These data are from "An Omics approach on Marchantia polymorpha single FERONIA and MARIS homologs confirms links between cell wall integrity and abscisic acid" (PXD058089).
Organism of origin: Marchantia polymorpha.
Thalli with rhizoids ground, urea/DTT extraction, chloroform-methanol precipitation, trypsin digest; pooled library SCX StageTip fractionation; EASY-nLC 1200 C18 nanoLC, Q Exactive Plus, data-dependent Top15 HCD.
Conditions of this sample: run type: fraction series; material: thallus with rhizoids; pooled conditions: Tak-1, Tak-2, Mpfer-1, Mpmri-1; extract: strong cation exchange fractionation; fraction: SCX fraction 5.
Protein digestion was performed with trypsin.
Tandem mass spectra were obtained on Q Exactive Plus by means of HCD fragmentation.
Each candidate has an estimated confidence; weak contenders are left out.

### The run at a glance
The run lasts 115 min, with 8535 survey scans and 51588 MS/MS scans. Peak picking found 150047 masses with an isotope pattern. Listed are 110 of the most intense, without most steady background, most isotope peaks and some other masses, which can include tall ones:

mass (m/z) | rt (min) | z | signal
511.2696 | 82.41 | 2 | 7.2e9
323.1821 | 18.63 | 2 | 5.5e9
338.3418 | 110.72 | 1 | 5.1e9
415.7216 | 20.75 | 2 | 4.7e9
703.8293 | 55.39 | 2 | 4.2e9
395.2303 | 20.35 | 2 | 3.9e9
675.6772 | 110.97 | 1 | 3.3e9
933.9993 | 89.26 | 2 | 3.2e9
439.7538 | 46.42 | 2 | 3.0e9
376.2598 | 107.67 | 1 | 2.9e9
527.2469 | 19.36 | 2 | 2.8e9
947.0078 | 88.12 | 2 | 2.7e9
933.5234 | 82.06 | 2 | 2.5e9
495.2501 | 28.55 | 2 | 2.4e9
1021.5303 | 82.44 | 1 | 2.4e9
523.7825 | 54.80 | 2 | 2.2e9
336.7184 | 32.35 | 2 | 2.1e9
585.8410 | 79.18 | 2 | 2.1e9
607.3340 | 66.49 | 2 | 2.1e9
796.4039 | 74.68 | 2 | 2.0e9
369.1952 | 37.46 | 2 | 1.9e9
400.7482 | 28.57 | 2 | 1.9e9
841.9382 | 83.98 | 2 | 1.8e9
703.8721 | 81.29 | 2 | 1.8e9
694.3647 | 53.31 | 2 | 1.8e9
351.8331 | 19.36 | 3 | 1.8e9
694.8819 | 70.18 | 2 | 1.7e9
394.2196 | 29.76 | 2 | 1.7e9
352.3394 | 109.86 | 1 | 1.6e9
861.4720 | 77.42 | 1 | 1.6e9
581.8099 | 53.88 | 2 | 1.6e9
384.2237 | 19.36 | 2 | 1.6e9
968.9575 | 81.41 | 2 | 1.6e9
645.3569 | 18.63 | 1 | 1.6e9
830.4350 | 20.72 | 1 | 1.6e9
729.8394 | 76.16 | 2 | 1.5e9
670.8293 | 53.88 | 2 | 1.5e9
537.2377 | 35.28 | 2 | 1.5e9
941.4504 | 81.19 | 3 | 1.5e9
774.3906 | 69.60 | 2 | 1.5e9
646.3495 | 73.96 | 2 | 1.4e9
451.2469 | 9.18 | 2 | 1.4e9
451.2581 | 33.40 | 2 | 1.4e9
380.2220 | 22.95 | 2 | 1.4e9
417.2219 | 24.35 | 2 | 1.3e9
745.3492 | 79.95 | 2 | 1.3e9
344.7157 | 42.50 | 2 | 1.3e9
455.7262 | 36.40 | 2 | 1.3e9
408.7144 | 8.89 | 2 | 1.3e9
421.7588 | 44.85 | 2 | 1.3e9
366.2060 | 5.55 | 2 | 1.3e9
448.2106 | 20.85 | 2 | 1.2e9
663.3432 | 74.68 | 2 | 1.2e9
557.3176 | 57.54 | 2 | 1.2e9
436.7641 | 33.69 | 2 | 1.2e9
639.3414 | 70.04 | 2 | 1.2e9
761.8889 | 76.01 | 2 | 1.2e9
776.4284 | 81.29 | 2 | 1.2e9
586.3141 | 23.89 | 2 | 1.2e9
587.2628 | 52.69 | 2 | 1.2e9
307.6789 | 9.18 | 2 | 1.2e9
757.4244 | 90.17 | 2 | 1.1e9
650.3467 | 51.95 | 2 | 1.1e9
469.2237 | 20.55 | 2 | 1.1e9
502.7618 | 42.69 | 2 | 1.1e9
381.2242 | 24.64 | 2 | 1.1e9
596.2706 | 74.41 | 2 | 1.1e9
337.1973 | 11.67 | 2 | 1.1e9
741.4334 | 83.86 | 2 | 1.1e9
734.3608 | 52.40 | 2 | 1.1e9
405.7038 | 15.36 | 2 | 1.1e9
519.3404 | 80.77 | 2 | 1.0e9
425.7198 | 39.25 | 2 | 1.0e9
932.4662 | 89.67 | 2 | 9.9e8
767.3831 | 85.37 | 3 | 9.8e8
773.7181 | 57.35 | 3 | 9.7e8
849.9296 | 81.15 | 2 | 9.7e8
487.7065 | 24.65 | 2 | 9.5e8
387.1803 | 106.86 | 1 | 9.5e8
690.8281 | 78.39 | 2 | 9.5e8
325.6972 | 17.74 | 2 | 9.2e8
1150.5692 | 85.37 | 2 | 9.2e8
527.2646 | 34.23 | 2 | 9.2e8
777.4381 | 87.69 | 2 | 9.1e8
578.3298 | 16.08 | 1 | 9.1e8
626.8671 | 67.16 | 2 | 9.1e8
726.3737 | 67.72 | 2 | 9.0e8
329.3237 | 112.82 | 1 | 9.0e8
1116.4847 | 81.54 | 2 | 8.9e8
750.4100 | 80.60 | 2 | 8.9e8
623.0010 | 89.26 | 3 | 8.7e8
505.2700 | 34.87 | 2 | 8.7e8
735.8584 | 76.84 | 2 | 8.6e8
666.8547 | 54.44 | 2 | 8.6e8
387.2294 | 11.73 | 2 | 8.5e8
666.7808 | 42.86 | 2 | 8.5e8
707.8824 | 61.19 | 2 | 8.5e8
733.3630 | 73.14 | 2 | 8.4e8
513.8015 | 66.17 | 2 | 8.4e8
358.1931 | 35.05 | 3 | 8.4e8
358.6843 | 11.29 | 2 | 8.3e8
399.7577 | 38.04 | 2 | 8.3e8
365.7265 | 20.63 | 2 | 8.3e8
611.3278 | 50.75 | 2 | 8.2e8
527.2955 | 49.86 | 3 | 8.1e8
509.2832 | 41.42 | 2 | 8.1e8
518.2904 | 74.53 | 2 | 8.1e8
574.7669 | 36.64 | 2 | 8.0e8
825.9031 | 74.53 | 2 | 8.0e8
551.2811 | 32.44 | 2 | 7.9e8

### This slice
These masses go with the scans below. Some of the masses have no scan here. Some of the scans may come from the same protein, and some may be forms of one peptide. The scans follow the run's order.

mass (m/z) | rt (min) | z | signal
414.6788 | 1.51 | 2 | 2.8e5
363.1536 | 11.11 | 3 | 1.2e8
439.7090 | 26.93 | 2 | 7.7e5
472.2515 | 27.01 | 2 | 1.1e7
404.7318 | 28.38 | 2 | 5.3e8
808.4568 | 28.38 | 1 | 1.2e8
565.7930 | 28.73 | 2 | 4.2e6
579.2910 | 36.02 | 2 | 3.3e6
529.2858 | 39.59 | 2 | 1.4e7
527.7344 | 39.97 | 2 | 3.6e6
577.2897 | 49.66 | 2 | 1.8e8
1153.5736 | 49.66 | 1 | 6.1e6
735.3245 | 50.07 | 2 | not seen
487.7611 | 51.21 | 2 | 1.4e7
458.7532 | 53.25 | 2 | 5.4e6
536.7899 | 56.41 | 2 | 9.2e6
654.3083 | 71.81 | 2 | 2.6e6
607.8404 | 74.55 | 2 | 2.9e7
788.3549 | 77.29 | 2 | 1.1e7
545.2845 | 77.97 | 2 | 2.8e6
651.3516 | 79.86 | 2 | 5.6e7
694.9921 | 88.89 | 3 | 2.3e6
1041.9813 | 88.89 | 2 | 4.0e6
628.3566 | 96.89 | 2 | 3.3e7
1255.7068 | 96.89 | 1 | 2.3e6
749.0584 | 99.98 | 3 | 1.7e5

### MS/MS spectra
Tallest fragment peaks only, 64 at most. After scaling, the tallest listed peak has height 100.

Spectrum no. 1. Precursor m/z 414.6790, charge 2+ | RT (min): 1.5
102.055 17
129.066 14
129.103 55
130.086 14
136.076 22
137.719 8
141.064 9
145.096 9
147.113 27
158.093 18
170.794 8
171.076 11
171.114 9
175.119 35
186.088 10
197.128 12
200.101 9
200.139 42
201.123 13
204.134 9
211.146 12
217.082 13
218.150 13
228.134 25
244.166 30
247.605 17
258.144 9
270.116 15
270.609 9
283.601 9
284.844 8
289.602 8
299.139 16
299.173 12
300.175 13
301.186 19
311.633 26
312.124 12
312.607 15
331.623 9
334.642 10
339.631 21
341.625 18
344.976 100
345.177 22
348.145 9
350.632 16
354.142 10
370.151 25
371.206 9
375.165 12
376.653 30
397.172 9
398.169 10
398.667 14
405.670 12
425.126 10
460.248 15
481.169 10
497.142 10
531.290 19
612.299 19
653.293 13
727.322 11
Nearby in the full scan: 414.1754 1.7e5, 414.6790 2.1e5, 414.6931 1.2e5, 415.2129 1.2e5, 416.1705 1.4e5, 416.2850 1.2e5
Proposed sequence: unknown

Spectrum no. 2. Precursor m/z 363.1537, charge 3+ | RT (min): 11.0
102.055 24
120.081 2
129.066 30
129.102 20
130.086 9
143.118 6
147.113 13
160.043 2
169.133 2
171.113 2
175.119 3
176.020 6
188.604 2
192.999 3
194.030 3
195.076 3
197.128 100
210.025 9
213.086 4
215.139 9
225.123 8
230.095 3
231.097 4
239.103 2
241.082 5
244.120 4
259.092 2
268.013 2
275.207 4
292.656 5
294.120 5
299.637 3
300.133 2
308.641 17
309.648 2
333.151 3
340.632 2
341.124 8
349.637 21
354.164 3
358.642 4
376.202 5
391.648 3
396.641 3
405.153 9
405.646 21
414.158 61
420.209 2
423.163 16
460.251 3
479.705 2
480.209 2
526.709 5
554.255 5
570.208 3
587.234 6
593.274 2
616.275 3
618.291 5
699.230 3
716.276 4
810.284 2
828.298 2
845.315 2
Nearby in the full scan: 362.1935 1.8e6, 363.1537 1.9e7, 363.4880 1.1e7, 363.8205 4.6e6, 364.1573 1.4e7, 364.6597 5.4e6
Proposed sequence: unassigned

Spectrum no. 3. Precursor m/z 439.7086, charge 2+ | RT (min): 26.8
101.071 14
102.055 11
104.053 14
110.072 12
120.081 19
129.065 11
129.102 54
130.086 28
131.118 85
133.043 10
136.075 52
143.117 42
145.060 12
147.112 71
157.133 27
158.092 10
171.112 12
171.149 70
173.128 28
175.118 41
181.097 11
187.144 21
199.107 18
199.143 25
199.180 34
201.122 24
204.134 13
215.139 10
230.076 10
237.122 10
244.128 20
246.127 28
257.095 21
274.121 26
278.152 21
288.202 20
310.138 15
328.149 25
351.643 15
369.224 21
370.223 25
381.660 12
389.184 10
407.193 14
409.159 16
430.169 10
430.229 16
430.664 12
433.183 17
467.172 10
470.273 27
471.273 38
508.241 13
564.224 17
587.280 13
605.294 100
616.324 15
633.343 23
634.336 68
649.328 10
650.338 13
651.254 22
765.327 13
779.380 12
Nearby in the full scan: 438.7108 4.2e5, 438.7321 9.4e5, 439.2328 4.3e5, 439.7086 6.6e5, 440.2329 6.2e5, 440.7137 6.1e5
Proposed sequence: LC(+57.02)PTEMK
ID confidence: 99%
From: tRNA (adenine(58)-N(1))-methyltransferase (AXG93_4542s1170, A0A176W335)
Fragment ions: 102.055: imm(E); 104.053: imm(M); 129.102: y1-18; 130.086: y1-17; 133.043: imm(C(cam)); 147.112: y1; 246.127: a2; 274.121: b2; 278.152: y2; 310.138: internal-PTE-18; 328.149: internal-PTE; 389.184: y3-18; 407.193: y3; 508.241: y4; 587.280: y5-18; 605.294: y5; 765.327: y6

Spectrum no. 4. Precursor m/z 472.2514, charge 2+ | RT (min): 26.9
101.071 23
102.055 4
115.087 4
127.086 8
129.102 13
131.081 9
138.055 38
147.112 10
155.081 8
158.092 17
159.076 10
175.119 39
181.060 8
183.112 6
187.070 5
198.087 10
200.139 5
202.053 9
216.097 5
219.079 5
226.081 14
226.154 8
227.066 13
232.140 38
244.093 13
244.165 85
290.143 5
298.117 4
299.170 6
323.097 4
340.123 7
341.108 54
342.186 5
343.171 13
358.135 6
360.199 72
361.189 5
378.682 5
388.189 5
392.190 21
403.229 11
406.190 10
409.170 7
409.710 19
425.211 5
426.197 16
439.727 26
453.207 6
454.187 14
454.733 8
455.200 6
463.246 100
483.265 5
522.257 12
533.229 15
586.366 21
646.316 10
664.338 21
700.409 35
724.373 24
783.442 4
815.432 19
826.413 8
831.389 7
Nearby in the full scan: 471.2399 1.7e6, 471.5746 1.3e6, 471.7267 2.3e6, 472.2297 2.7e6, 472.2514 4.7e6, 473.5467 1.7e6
Proposed sequence: QDNLIQGR
ID confidence: 99%
From: AMP deaminase (Mp_6g15060, A0AAF6BS72)
Fragment ions: 101.071: a1; 158.092: y1-17; 175.119: y1; 216.097: a2; 226.081: b2-18; 227.066: b2-17; 232.140: y2; 244.093: b2; 299.170: internal-IQG; 340.123: b3-18; 341.108: b3-17; 342.186: y3-18; 343.171: y3-17; 358.135: b3; 360.199: y3; 453.207: b4-18; 463.246: precursor-18^2; 586.366: y5; 700.409: y6; 815.432: y7

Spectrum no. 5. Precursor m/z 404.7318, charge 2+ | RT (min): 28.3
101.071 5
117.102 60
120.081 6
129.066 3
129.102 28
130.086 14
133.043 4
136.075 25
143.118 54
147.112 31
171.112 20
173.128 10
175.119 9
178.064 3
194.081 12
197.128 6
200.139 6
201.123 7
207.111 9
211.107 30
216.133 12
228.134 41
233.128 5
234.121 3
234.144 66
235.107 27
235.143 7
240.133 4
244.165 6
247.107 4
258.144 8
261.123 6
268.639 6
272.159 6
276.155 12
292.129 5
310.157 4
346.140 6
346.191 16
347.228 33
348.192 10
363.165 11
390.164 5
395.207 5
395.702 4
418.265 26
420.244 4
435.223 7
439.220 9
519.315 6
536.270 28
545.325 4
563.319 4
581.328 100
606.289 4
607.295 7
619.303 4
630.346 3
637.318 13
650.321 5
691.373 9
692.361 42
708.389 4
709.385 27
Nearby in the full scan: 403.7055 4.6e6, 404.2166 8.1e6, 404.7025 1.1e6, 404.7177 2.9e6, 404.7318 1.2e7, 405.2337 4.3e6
Proposed sequence: VQYALSK
ID confidence: 99%
From: Uncharacterized protein (AXG93_1154s1090, A0A176WT10)
Fragment ions: 101.071: imm(Q); 129.102: y1-18; 130.086: y1-17; 136.075: imm(Y); 147.112: y1; 200.139: a2; 201.123: y4-17^2; 207.111: internal-YA-28; 211.107: b2-17; 216.133: y2-18; 228.134: b2; 234.144: y2; 235.107: internal-YA; 272.159: internal-ALS; 292.129: internal-QY; 346.191: y6-18^2; 347.228: y3; 348.192: internal-YAL; 363.165: internal-QYA; 418.265: y4; 435.223: internal-YALS; 563.319: y5-18; 581.328: y5; 691.373: y6-18; 692.361: y6-17; 709.385: y6

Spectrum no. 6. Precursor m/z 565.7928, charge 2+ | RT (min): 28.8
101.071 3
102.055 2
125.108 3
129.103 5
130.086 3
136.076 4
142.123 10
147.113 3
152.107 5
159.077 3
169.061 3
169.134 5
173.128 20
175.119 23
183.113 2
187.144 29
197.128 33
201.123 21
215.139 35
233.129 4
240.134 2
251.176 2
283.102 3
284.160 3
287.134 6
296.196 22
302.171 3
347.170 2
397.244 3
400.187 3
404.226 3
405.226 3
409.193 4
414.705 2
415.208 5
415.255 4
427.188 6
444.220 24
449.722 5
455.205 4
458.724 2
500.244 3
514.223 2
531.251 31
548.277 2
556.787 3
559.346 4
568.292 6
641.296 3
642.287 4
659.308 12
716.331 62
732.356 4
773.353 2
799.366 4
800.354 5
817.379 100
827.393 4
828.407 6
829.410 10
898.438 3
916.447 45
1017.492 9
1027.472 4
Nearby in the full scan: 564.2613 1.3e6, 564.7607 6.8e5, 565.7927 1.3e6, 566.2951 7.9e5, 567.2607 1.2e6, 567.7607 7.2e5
Proposed sequence: LTVTGQSPGDR
ID confidence: 99%
From: Methylcrotonoyl-CoA carboxylase subunit alpha, mitochondrial (AXG93_3437s1140, A0A176W0T2)
Fragment ions: 101.071: imm(Q); 159.077: internal-TG; 173.128: internal-TV-28; 175.119: y1; 183.113: internal-TV-18; 187.144: a2; 197.128: b2-18; 201.123: internal-TV; 215.139: b2; 284.160: internal-TVT-18; 287.134: internal-TGQ; 296.196: b3-18; 302.171: internal-TVT; 347.170: y3; 397.244: b4-18; 400.187: y8-18^2; 409.193: y8^2; 415.255: b4; 444.220: y4; 449.722: y9-18^2; 458.724: y9^2; 500.244: y10-18^2; 514.223: y5-17; 531.251: y5; 556.787: precursor-18^2; 641.296: y6-18; 642.287: y6-17; 659.308: y6; 716.331: y7; 799.366: y8-18; 800.354: y8-17; 817.379: y8; 898.438: y9-18; 916.447: y9; 1017.492: y10

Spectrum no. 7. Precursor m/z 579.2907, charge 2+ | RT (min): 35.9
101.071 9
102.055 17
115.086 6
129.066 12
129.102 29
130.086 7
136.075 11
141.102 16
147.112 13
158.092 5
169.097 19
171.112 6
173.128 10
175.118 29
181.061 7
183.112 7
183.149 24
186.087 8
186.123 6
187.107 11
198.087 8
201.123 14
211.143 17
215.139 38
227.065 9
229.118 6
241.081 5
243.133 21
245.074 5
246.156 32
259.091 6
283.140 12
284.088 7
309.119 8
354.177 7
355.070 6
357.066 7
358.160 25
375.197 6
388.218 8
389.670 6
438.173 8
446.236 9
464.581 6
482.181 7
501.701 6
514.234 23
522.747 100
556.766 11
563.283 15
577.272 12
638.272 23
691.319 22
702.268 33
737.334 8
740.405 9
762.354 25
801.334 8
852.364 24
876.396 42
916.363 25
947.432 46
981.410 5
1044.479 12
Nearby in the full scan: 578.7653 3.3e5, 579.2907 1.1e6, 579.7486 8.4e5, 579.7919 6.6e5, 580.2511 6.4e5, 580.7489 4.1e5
Proposed sequence: LPANANMAEAR
ID confidence: 99%
From: a variant or close relative of very-long-chain 3-oxoacyl-CoA synthase (AXG93_1040s1390, A0A176VHS7)
Fragment ions: 102.055: imm(E); 141.102: internal-PA-28; 158.092: y1-17; 169.097: internal-PA; 175.118: y1; 183.149: a2; 186.087: internal-AN; 211.143: b2; 246.156: y2; 283.140: internal-PAN; 354.177: internal-PANA; 375.197: y3; 446.236: y4; 514.234: y10-17^2; 522.747: y10^2; 577.272: y5; 691.319: y6; 762.354: y7; 876.396: y8; 947.432: y9; 1044.479: y10
Further peaks fit a co-eluting peptide: LEDVGYC(+57.02)M(+15.99)R/2 at m/z 579.75, with 243.133: b2; 358.160: b3; 482.181: y3; 702.268: y5; 801.334: y6; 916.363: y7

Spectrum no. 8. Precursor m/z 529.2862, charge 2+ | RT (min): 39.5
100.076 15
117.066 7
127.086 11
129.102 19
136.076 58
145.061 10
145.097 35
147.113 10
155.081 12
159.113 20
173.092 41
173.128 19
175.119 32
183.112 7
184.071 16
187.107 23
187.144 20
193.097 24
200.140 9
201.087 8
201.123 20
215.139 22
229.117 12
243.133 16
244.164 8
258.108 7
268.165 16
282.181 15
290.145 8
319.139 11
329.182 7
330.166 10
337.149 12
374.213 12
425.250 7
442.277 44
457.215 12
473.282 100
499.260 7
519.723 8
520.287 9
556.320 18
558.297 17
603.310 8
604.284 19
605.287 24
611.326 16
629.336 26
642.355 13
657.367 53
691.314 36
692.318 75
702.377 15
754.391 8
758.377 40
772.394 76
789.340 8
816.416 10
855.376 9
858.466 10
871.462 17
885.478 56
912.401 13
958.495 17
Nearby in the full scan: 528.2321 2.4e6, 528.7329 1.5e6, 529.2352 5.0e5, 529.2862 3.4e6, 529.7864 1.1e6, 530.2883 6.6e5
Proposed sequence: ATLDTNPGIR
ID confidence: 99%
From: Importin N-terminal domain-containing protein (MARPO_0176s0015, A0A2R6W2F2)
Fragment ions: 145.097: a2; 155.081: b2-18; 173.092: b2; 175.119: y1; 268.165: b3-18; 330.166: internal-TLD; 425.250: y4-17; 442.277: y4; 556.320: y5; 657.367: y6; 754.391: y7-18; 772.394: y7; 885.478: y8

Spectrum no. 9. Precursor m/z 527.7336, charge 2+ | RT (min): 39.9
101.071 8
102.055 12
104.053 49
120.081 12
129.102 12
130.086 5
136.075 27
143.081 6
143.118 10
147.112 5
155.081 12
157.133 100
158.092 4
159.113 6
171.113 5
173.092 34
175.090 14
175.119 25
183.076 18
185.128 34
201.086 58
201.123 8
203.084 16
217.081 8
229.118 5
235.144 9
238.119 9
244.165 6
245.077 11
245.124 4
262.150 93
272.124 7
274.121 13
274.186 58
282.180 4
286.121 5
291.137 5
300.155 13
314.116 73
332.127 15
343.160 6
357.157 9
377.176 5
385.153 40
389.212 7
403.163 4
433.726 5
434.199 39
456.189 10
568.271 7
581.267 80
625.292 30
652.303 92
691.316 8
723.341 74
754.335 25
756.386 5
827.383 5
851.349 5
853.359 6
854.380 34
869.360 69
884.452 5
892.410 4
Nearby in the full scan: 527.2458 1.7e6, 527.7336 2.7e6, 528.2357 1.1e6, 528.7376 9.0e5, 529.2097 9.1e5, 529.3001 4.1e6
Proposed sequence: EAMAAFGDSR
ID confidence: 99%
From: Methylcrotonoyl-CoA carboxylase subunit alpha, mitochondrial (AXG93_3437s1140, A0A176W0T2)
Fragment ions: 102.055: a1; 104.053: imm(M); 120.081: imm(F); 143.081: internal-AA; 158.092: y1-17; 173.092: a2; 175.090: internal-AM-28; 175.119: y1; 183.076: b2-18; 201.086: b2; 203.084: internal-AM; 245.124: y2-17; 262.150: y2; 274.121: internal-AMA; 291.137: y5^2; 314.116: b3-18; 332.127: b3; 377.176: y3; 385.153: b4-18; 403.163: b4; 434.199: y4; 456.189: b5-18; 581.267: y5; 652.303: y6; 723.341: y7; 854.380: y8

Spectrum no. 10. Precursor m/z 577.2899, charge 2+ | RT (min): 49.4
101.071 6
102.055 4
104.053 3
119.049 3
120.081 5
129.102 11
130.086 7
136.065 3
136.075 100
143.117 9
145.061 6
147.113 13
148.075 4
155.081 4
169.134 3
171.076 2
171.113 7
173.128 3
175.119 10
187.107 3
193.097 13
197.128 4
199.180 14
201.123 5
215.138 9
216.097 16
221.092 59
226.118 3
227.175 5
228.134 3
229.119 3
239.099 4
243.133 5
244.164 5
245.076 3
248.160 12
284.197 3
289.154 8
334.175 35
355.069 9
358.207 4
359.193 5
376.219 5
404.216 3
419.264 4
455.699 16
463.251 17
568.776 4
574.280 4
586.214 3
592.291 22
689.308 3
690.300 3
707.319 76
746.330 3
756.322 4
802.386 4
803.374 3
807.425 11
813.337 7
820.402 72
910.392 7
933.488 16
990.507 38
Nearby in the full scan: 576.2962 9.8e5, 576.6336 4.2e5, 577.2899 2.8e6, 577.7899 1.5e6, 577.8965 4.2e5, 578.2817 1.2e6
Proposed sequence: YGLLDESQTK
ID confidence: 99%
From: Uncharacterized protein (AXG93_1154s1090, A0A176WT10)
Fragment ions: 101.071: imm(Q); 102.055: imm(E); 129.102: y1-18; 130.086: y1-17; 136.075: imm(Y); 143.117: internal-GL-28; 147.113: y1; 171.113: internal-GL; 193.097: a2; 199.180: internal-LL-28; 201.123: internal-LD-28; 216.097: internal-SQ; 221.092: b2; 227.175: internal-LL; 229.119: internal-LD; 245.076: internal-DE; 248.160: y2; 284.197: internal-GLL; 334.175: b3; 358.207: y3-18; 359.193: y3-17; 376.219: y3; 463.251: y4; 568.776: precursor-17^2; 574.280: y5-18; 592.291: y5; 689.308: y6-18; 707.319: y6; 802.386: y7-18; 803.374: y7-17; 820.402: y7; 933.488: y8; 990.507: y9

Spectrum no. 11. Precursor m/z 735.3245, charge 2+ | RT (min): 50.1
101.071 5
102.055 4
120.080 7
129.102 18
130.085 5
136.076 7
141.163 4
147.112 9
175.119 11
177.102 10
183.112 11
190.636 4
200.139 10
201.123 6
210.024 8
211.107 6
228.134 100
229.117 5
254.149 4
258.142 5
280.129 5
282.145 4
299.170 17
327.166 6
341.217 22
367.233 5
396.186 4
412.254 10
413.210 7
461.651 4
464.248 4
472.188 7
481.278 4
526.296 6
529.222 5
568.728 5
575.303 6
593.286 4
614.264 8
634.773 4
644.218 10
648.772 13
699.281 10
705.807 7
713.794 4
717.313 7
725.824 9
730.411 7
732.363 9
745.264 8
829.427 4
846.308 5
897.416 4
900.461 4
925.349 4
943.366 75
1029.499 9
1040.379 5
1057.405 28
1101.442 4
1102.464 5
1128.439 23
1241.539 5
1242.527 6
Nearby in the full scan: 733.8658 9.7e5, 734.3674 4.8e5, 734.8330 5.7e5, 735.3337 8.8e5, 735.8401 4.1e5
Proposed sequence: unknown

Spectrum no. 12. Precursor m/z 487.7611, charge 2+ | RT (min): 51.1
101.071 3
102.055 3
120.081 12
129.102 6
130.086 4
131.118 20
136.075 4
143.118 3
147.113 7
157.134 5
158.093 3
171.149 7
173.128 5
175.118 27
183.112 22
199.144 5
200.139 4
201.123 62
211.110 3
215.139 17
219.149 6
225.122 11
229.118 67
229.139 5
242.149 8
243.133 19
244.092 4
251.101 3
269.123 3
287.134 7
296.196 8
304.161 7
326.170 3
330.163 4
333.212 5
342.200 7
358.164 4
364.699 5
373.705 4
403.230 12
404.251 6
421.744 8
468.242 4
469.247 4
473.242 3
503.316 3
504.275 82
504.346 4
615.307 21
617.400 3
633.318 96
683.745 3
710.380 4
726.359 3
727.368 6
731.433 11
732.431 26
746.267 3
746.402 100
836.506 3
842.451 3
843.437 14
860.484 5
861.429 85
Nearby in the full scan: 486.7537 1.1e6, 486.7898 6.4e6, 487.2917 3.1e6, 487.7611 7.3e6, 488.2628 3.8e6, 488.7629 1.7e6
Proposed sequence: LDIETVER
ID confidence: 99%
From: AMP deaminase (Mp_6g15060, A0AAF6BS72)
Fragment ions: 102.055: imm(E); 158.093: y1-17; 175.118: y1; 201.123: a2; 211.110: b2-18; 215.139: internal-IE-28; 225.122: internal-IE-18; 229.118: b2; 243.133: internal-IE; 287.134: y2-17; 304.161: y2; 330.163: internal-ETV; 342.200: b3; 364.699: y6-18^2; 373.705: y6^2; 403.230: y3; 504.275: y4; 615.307: y5-18; 633.318: y5; 746.402: y6; 861.429: y7

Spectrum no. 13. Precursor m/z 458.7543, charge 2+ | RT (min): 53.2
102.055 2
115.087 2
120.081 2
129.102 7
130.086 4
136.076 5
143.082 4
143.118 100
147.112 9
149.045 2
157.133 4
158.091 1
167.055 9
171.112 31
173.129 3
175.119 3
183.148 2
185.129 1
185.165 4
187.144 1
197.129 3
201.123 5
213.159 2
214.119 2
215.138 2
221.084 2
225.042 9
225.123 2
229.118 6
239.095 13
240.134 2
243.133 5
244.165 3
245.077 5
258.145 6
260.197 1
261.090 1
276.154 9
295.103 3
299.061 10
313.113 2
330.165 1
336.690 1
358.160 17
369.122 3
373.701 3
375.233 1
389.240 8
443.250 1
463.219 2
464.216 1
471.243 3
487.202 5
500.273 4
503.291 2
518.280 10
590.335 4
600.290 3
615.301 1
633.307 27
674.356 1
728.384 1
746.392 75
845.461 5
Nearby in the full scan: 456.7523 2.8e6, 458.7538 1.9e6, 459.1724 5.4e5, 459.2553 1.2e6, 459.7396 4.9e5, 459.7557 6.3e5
Proposed sequence: AVLDELEK
ID confidence: 50%
Other candidates: AVIDELEK 50%
From: very-long-chain 3-oxoacyl-CoA synthase (AXG93_1040s1390, A0A176VHS7)
Fragment ions (first sequence): 102.055: imm(E); 129.102: y1-18; 130.086: y1-17; 143.118: a2; 147.112: y1; 171.112: b2; 185.165: internal-VL-28; 201.123: internal-LD-28; 213.159: internal-VL; 215.138: internal-EL-28; 225.123: internal-EL-18; 229.118: internal-LD; 243.133: internal-EL; 245.077: internal-DE; 258.145: y2-18; 276.154: y2; 358.160: internal-LDE; 373.701: y6^2; 389.240: y3; 471.243: internal-LDEL; 487.202: internal-DELE; 500.273: y4-18; 518.280: y4; 615.301: y5-18; 633.307: y5; 728.384: y6-18; 746.392: y6; 845.461: y7

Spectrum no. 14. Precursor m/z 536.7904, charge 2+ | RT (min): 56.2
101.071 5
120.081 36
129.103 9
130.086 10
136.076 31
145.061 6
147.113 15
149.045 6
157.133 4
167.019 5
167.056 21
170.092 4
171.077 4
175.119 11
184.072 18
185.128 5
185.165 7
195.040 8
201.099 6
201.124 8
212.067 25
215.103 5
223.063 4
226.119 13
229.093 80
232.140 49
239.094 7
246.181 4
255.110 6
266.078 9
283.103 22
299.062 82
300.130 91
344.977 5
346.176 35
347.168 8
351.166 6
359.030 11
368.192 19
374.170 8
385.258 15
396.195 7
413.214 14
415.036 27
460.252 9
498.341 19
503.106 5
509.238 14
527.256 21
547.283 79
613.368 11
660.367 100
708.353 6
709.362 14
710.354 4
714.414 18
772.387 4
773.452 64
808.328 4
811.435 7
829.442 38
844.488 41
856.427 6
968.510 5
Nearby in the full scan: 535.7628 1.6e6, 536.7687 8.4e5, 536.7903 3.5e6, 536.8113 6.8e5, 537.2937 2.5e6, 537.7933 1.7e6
Proposed sequence: NNALISIDGR
ID confidence: 99%
From: Dirigent protein (AXG93_3017s1250, A0A176WJ35)
Fragment ions: 157.133: internal-AL-28; 175.119: y1; 185.128: internal-AL; 201.099: a2; 201.124: internal-IS; 212.067: b2-17; 229.093: b2; 232.140: y2; 283.103: b3-17; 300.130: b3; 347.168: y3; 413.214: b4; 460.252: y4; 547.283: y5; 660.367: y6; 773.452: y7; 844.488: y8

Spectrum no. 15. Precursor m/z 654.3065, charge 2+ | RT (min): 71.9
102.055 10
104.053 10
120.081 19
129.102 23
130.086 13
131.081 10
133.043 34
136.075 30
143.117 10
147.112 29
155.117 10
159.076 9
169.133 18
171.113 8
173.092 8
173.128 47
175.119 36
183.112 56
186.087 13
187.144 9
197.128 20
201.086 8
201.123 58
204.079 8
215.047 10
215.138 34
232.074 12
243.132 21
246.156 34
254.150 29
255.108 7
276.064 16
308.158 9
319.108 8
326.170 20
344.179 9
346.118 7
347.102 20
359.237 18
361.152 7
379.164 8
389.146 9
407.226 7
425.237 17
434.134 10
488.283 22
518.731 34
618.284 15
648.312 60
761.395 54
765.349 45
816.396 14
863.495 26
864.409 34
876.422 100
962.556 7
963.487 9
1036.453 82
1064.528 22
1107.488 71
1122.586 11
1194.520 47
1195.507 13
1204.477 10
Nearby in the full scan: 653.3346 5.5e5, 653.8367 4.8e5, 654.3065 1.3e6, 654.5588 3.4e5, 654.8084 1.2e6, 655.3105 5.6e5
Proposed sequence: LSAC(+57.02)DLC(+57.02)EIAR
ID confidence: 99%
From: AMP deaminase (Mp_6g15060, A0AAF6BS72)
Fragment ions: 102.055: imm(E); 131.081: internal-SA-28; 133.043: imm(C(cam)); 159.076: internal-SA; 173.128: a2; 175.119: y1; 183.112: b2-18; 201.123: b2; 204.079: internal-AC(+57.02)-28; 215.138: internal-EI-28; 232.074: internal-AC(+57.02); 243.132: internal-EI; 246.156: y2; 254.150: b3-18; 276.064: internal-C(+57.02)D; 319.108: internal-SAC(+57.02); 347.102: internal-AC(+57.02)D; 359.237: y3; 389.146: internal-C(+57.02)DL; 434.134: internal-SAC(+57.02)D; 488.283: y4; 518.731: y8^2; 648.312: y5; 761.395: y6; 876.422: y7; 1036.453: y8; 1107.488: y9; 1194.520: y10

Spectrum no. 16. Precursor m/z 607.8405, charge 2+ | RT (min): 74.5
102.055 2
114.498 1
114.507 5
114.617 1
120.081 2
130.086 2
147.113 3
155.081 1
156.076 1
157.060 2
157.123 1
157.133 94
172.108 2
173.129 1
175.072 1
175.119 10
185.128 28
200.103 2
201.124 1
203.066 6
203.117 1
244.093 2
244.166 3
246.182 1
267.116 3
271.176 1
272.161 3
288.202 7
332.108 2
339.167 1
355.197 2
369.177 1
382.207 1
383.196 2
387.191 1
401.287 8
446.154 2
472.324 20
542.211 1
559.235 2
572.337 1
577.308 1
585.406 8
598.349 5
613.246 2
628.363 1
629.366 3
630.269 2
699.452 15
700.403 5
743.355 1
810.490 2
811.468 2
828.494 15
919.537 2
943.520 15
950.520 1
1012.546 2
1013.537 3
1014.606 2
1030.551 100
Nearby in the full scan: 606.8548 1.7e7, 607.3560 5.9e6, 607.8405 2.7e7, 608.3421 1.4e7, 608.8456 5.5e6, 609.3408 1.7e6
Proposed sequence: AISDENLALLR
ID confidence: 99%
From: Chaperonin-like RbcX protein (AXG93_4689s1180, A0A176WMW2)
Fragment ions: 102.055: imm(E); 157.133: a2; 173.129: internal-IS-28; 175.072: internal-SD-28; 175.119: y1; 185.128: b2; 201.124: internal-IS; 203.066: internal-SD; 244.093: internal-EN; 244.166: a3; 271.176: y2-17; 272.161: b3; 288.202: y2; 332.108: internal-SDE; 369.177: b4-18; 387.191: b4; 401.287: y3; 446.154: internal-SDEN; 472.324: y4; 585.406: y5; 613.246: b6-17; 630.269: b6; 699.452: y6; 743.355: b7; 810.490: y7-18; 811.468: y7-17; 828.494: y7; 943.520: y8; 1012.546: y9-18; 1030.551: y9

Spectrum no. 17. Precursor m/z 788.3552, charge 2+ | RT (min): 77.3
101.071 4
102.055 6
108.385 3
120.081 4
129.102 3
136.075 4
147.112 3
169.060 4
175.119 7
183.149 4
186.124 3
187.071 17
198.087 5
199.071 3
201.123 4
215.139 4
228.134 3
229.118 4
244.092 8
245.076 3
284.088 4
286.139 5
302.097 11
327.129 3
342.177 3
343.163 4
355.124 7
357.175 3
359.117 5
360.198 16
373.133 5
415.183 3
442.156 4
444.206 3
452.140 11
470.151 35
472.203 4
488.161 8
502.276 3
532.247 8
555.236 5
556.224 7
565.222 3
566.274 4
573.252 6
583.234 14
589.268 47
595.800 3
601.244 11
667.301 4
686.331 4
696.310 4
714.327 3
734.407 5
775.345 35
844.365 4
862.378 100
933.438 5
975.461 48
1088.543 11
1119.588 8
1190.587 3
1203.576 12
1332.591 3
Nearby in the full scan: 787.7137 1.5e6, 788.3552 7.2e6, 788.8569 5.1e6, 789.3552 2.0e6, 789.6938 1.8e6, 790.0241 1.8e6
Proposed sequence: EGGEDLLSWGGDANR
ID confidence: 99%
From: Importin N-terminal domain-containing protein (MARPO_0176s0015, A0A2R6W2F2)
Fragment ions: 102.055: a1; 169.060: b2-18; 175.119: y1; 187.071: b2; 201.123: internal-LS; 229.118: internal-DL; 244.092: b3; 245.076: internal-ED; 284.088: internal-GED-18; 302.097: internal-GED; 355.124: b4-18; 359.117: internal-GGED; 360.198: y3; 373.133: b4; 415.183: internal-GEDL; 470.151: b5-18; 488.161: b5; 532.247: y5; 573.252: a6; 583.234: b6-18; 589.268: y6; 601.244: b6; 686.331: a7; 714.327: b7; 775.345: y7; 844.365: y8-18; 862.378: y8; 975.461: y9; 1088.543: y10; 1203.576: y11

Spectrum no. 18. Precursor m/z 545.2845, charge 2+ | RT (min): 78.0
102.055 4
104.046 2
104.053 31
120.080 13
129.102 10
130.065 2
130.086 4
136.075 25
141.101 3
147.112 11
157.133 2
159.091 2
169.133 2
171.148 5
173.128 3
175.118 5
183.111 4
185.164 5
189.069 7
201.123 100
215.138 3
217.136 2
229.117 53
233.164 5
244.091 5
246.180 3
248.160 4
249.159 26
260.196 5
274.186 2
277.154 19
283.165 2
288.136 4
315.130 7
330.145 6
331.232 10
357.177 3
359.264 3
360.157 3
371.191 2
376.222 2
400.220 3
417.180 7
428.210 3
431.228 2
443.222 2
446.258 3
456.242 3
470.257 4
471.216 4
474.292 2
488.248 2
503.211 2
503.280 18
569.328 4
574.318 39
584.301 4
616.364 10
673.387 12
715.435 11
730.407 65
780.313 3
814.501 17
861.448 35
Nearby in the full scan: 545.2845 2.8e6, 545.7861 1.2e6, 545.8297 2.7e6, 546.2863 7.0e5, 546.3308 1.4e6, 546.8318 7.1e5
Proposed sequence: DLMGVAGDALK
ID confidence: 99%
From: very-long-chain 3-oxoacyl-CoA synthase (AXG93_1040s1390, A0A176VHS7)
Fragment ions: 104.053: imm(M); 129.102: y1-18; 130.086: y1-17; 147.112: y1; 189.069: internal-MG; 201.123: a2; 229.117: b2; 244.091: internal-AGD; 260.196: y2; 288.136: internal-MGV; 315.130: internal-AGDA; 331.232: y3; 357.177: internal-GDAL; 360.157: b3; 417.180: b4; 431.228: y9^2; 446.258: y4; 503.280: y5; 574.318: y6; 673.387: y7; 730.407: y8; 861.448: y9
Further peaks fit a co-eluting peptide: YLVVAADLVK/2 at m/z 545.83, with 246.180: y2; 277.154: b2; 359.264: y3; 376.222: b3; 474.292: y4; 616.364: y6; 715.435: y7; 814.501: y8

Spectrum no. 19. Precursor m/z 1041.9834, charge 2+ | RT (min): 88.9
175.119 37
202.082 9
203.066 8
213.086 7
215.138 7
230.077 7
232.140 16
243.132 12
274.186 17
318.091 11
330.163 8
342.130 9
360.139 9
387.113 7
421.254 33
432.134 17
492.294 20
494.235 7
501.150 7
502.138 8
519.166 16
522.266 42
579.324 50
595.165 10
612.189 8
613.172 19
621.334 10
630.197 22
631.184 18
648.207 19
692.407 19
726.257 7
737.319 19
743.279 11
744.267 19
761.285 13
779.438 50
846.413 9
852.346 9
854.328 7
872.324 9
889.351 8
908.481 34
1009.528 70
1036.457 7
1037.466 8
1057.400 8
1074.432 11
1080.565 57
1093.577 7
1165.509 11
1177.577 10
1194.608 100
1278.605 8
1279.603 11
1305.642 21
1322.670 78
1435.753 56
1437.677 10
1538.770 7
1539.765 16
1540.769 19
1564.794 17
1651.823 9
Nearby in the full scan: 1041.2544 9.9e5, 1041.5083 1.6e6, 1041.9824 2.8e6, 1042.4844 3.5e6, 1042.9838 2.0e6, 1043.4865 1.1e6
Proposed sequence: SDDNSELQNATESLSAFVR
ID confidence: 99%
From: Importin N-terminal domain-containing protein (MARPO_0176s0015, A0A2R6W2F2)
Fragment ions: 175.119: y1; 202.082: internal-NS; 203.066: b2; 215.138: internal-EL-28; 230.077: internal-DN; 243.132: internal-EL; 274.186: y2; 318.091: b3; 330.163: internal-SEL; 421.254: y3; 432.134: b4; 492.294: y4; 502.138: b5-17; 519.166: b5; 579.324: y5; 630.197: b6-18; 631.184: b6-17; 648.207: b6; 692.407: y6; 743.279: b7-18; 744.267: b7-17; 761.285: b7; 779.438: y7; 872.324: b8-17; 889.351: b8; 908.481: y8; 1009.528: y9; 1057.400: b10-17; 1074.432: b10; 1080.565: y10; 1177.577: y11-17; 1194.608: y11; 1305.642: y12-17; 1322.670: y12; 1435.753: y13; 1564.794: y14; 1651.823: y15

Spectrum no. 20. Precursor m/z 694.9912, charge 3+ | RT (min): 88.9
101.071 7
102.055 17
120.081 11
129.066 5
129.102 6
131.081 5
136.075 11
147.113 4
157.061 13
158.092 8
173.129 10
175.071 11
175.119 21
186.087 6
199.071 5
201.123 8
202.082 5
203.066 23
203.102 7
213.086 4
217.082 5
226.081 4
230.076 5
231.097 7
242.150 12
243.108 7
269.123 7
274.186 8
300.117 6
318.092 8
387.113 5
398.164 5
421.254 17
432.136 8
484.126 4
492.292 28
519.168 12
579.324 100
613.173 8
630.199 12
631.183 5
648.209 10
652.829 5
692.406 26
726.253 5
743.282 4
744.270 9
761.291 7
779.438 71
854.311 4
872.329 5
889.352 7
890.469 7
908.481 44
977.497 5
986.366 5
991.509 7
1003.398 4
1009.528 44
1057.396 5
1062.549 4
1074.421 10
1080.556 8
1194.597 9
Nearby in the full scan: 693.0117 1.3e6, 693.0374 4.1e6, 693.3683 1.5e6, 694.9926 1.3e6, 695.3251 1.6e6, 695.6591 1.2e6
The same neutral mass as scan 19, at another charge and at about the same time. Shared peaks include that scan's y4, y5, y6, y7, y8, y9, y10 and y11.
Proposed sequence: SDDNSELQNATESLSAFVR
ID confidence: 99%
From: Importin N-terminal domain-containing protein (MARPO_0176s0015, A0A2R6W2F2)
Fragment ions: 101.071: imm(Q); 102.055: imm(E); 120.081: imm(F); 158.092: y1-17; 173.129: internal-SL-28; 175.071: a2; 175.119: y1; 186.087: internal-NA; 199.071: internal-SE-18; 201.123: internal-SL; 202.082: internal-NS; 203.066: b2; 203.102: internal-TE-28; 213.086: internal-TE-18; 217.082: internal-SE; 230.076: internal-DN; 231.097: internal-TE; 242.150: internal-LQ; 243.108: internal-QN; 274.186: y2; 318.092: b3; 421.254: y3; 432.136: b4; 492.292: y4; 519.168: b5; 579.324: y5; 630.199: b6-18; 631.183: b6-17; 648.209: b6; 652.829: y12-18^2; 692.406: y6; 743.282: b7-18; 744.270: b7-17; 761.291: b7; 779.438: y7; 872.329: b8-17; 889.352: b8; 890.469: y8-18; 908.481: y8; 986.366: b9-17; 991.509: y9-18; 1003.398: b9; 1009.528: y9; 1057.396: b10-17; 1062.549: y10-18; 1074.421: b10; 1080.556: y10; 1194.597: y11

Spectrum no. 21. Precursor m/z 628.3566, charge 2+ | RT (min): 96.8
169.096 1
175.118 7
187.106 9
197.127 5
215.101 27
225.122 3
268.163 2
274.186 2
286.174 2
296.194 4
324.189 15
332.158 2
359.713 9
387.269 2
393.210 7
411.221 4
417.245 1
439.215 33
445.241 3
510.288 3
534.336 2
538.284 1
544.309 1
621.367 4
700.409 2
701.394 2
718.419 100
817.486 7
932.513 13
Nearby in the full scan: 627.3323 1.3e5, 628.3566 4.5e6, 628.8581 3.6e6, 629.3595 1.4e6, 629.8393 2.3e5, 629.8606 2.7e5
Proposed sequence: (-17.03)-QIVDVPSFLVR
ID confidence: 99%
From: Uncharacterized protein (AXG93_1154s1090, A0A176WT10)
Fragment ions: 175.118: y1; 187.106: internal-VD-28; 197.127: a2; 215.101: internal-VD; 225.122: b2; 274.186: y2; 296.194: a3; 324.189: b3; 332.158: internal-PSF; 359.713: y6^2; 387.269: y3; 411.221: a4; 439.215: b4; 445.241: internal-PSFL; 510.288: a5; 534.336: y4; 538.284: b5; 544.309: internal-PSFLV; 621.367: y5; 700.409: y6-18; 701.394: y6-17; 718.419: y6; 817.486: y7; 932.513: y8

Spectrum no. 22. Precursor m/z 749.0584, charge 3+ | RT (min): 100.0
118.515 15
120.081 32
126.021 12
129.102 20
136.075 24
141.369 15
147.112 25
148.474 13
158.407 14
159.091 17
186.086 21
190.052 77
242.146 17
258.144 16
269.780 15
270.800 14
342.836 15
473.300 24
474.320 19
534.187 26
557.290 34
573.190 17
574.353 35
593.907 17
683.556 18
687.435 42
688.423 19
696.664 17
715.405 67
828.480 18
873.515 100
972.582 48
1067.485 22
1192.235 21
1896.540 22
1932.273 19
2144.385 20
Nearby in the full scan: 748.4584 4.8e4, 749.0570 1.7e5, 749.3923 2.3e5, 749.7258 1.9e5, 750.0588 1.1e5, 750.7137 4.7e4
Proposed sequence: (+42.01)-M(+15.99)ENTGIAEAGQLVWLTNVLK
ID confidence: 90%
From: Importin N-terminal domain-containing protein (MARPO_0176s0015, A0A2R6W2F2)
Fragment ions: 129.102: y1-18; 147.112: y1; 159.091: imm(W); 186.086: internal-GQ; 190.052: b1; 242.146: internal-QL; 534.187: b4; 573.190: b5-18; 574.353: y5; 687.435: y6; 873.515: y7; 972.582: y8

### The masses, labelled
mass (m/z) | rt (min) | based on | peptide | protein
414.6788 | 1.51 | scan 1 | not assigned | -
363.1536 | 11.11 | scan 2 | not assigned | -
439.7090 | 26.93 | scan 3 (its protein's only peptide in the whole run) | LC(+57.02)PTEMK | tRNA (adenine(58)-N(1))-methyltransferase (A0A176W335) (rests on one peptide)
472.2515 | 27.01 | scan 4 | QDNLIQGR | AMP deaminase (A0AAF6BS72)
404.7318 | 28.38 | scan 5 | VQYALSK | Uncharacterized protein (A0A176WT10)
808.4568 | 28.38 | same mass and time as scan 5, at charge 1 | VQYALSK | Uncharacterized protein (A0A176WT10)
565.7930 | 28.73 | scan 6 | LTVTGQSPGDR | Methylcrotonoyl-CoA carboxylase subunit alpha, mitochondrial (A0A176W0T2)
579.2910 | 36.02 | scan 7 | LPANANMAEAR | a variant or close relative of very-long-chain 3-oxoacyl-CoA synthase (A0A176VHS7)
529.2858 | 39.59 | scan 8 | ATLDTNPGIR | Importin N-terminal domain-containing protein (A0A2R6W2F2)
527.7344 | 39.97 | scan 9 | EAMAAFGDSR | Methylcrotonoyl-CoA carboxylase subunit alpha, mitochondrial (A0A176W0T2)
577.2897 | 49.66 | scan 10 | YGLLDESQTK | Uncharacterized protein (A0A176WT10)
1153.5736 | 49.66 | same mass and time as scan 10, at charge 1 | YGLLDESQTK | Uncharacterized protein (A0A176WT10)
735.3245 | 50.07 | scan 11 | not assigned | -
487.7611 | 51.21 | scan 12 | LDIETVER | AMP deaminase (A0AAF6BS72)
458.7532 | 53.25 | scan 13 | AVLDELEK (I or L uncertain) | very-long-chain 3-oxoacyl-CoA synthase (A0A176VHS7)
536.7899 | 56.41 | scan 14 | NNALISIDGR | Dirigent protein (A0A176WJ35)
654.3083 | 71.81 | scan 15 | LSAC(+57.02)DLC(+57.02)EIAR | AMP deaminase (A0AAF6BS72)
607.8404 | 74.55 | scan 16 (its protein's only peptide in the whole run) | AISDENLALLR | Chaperonin-like RbcX protein (A0A176WMW2) (rests on one peptide)
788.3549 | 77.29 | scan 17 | EGGEDLLSWGGDANR | Importin N-terminal domain-containing protein (A0A2R6W2F2)
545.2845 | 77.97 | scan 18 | DLMGVAGDALK | very-long-chain 3-oxoacyl-CoA synthase (A0A176VHS7)
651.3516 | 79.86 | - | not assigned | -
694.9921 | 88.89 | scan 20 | SDDNSELQNATESLSAFVR | Importin N-terminal domain-containing protein (A0A2R6W2F2)
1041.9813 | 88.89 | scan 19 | SDDNSELQNATESLSAFVR | Importin N-terminal domain-containing protein (A0A2R6W2F2)
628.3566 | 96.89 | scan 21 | (-17.03)-QIVDVPSFLVR | Uncharacterized protein (A0A176WT10)
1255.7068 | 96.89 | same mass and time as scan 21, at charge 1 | (-17.03)-QIVDVPSFLVR | Uncharacterized protein (A0A176WT10)
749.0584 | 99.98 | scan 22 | (+42.01)-M(+15.99)ENTGIAEAGQLVWLTNVLK | Importin N-terminal domain-containing protein (A0A2R6W2F2)

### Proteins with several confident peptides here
- Scans 4, 12 and 15: 3 peptides of AMP deaminase (Mp_6g15060, A0AAF6BS72). These scans cover residues 42-49, 513-520 and 792-802 of its 870 residues.
- Scans 5, 10 and 21: 3 peptides of Uncharacterized protein (AXG93_1154s1090, A0A176WT10). These scans cover residues 47-53, 85-94 and 141-151 of its 198 residues.
- Scans 6 and 9: 2 peptides of Methylcrotonoyl-CoA carboxylase subunit alpha, mitochondrial (AXG93_3437s1140, A0A176W0T2). These scans cover residues 262-271 and 638-648 of its 803 residues.
- Scans 7, 13 and 18: 3 peptides of very-long-chain 3-oxoacyl-CoA synthase (AXG93_1040s1390, A0A176VHS7) or of its close relatives.
- Scans 8, 17, 19, 20 and 22: 4 peptides of Importin N-terminal domain-containing protein (MARPO_0176s0015, A0A2R6W2F2). These scans cover residues 1-30 and 692-725 of its 1026 residues.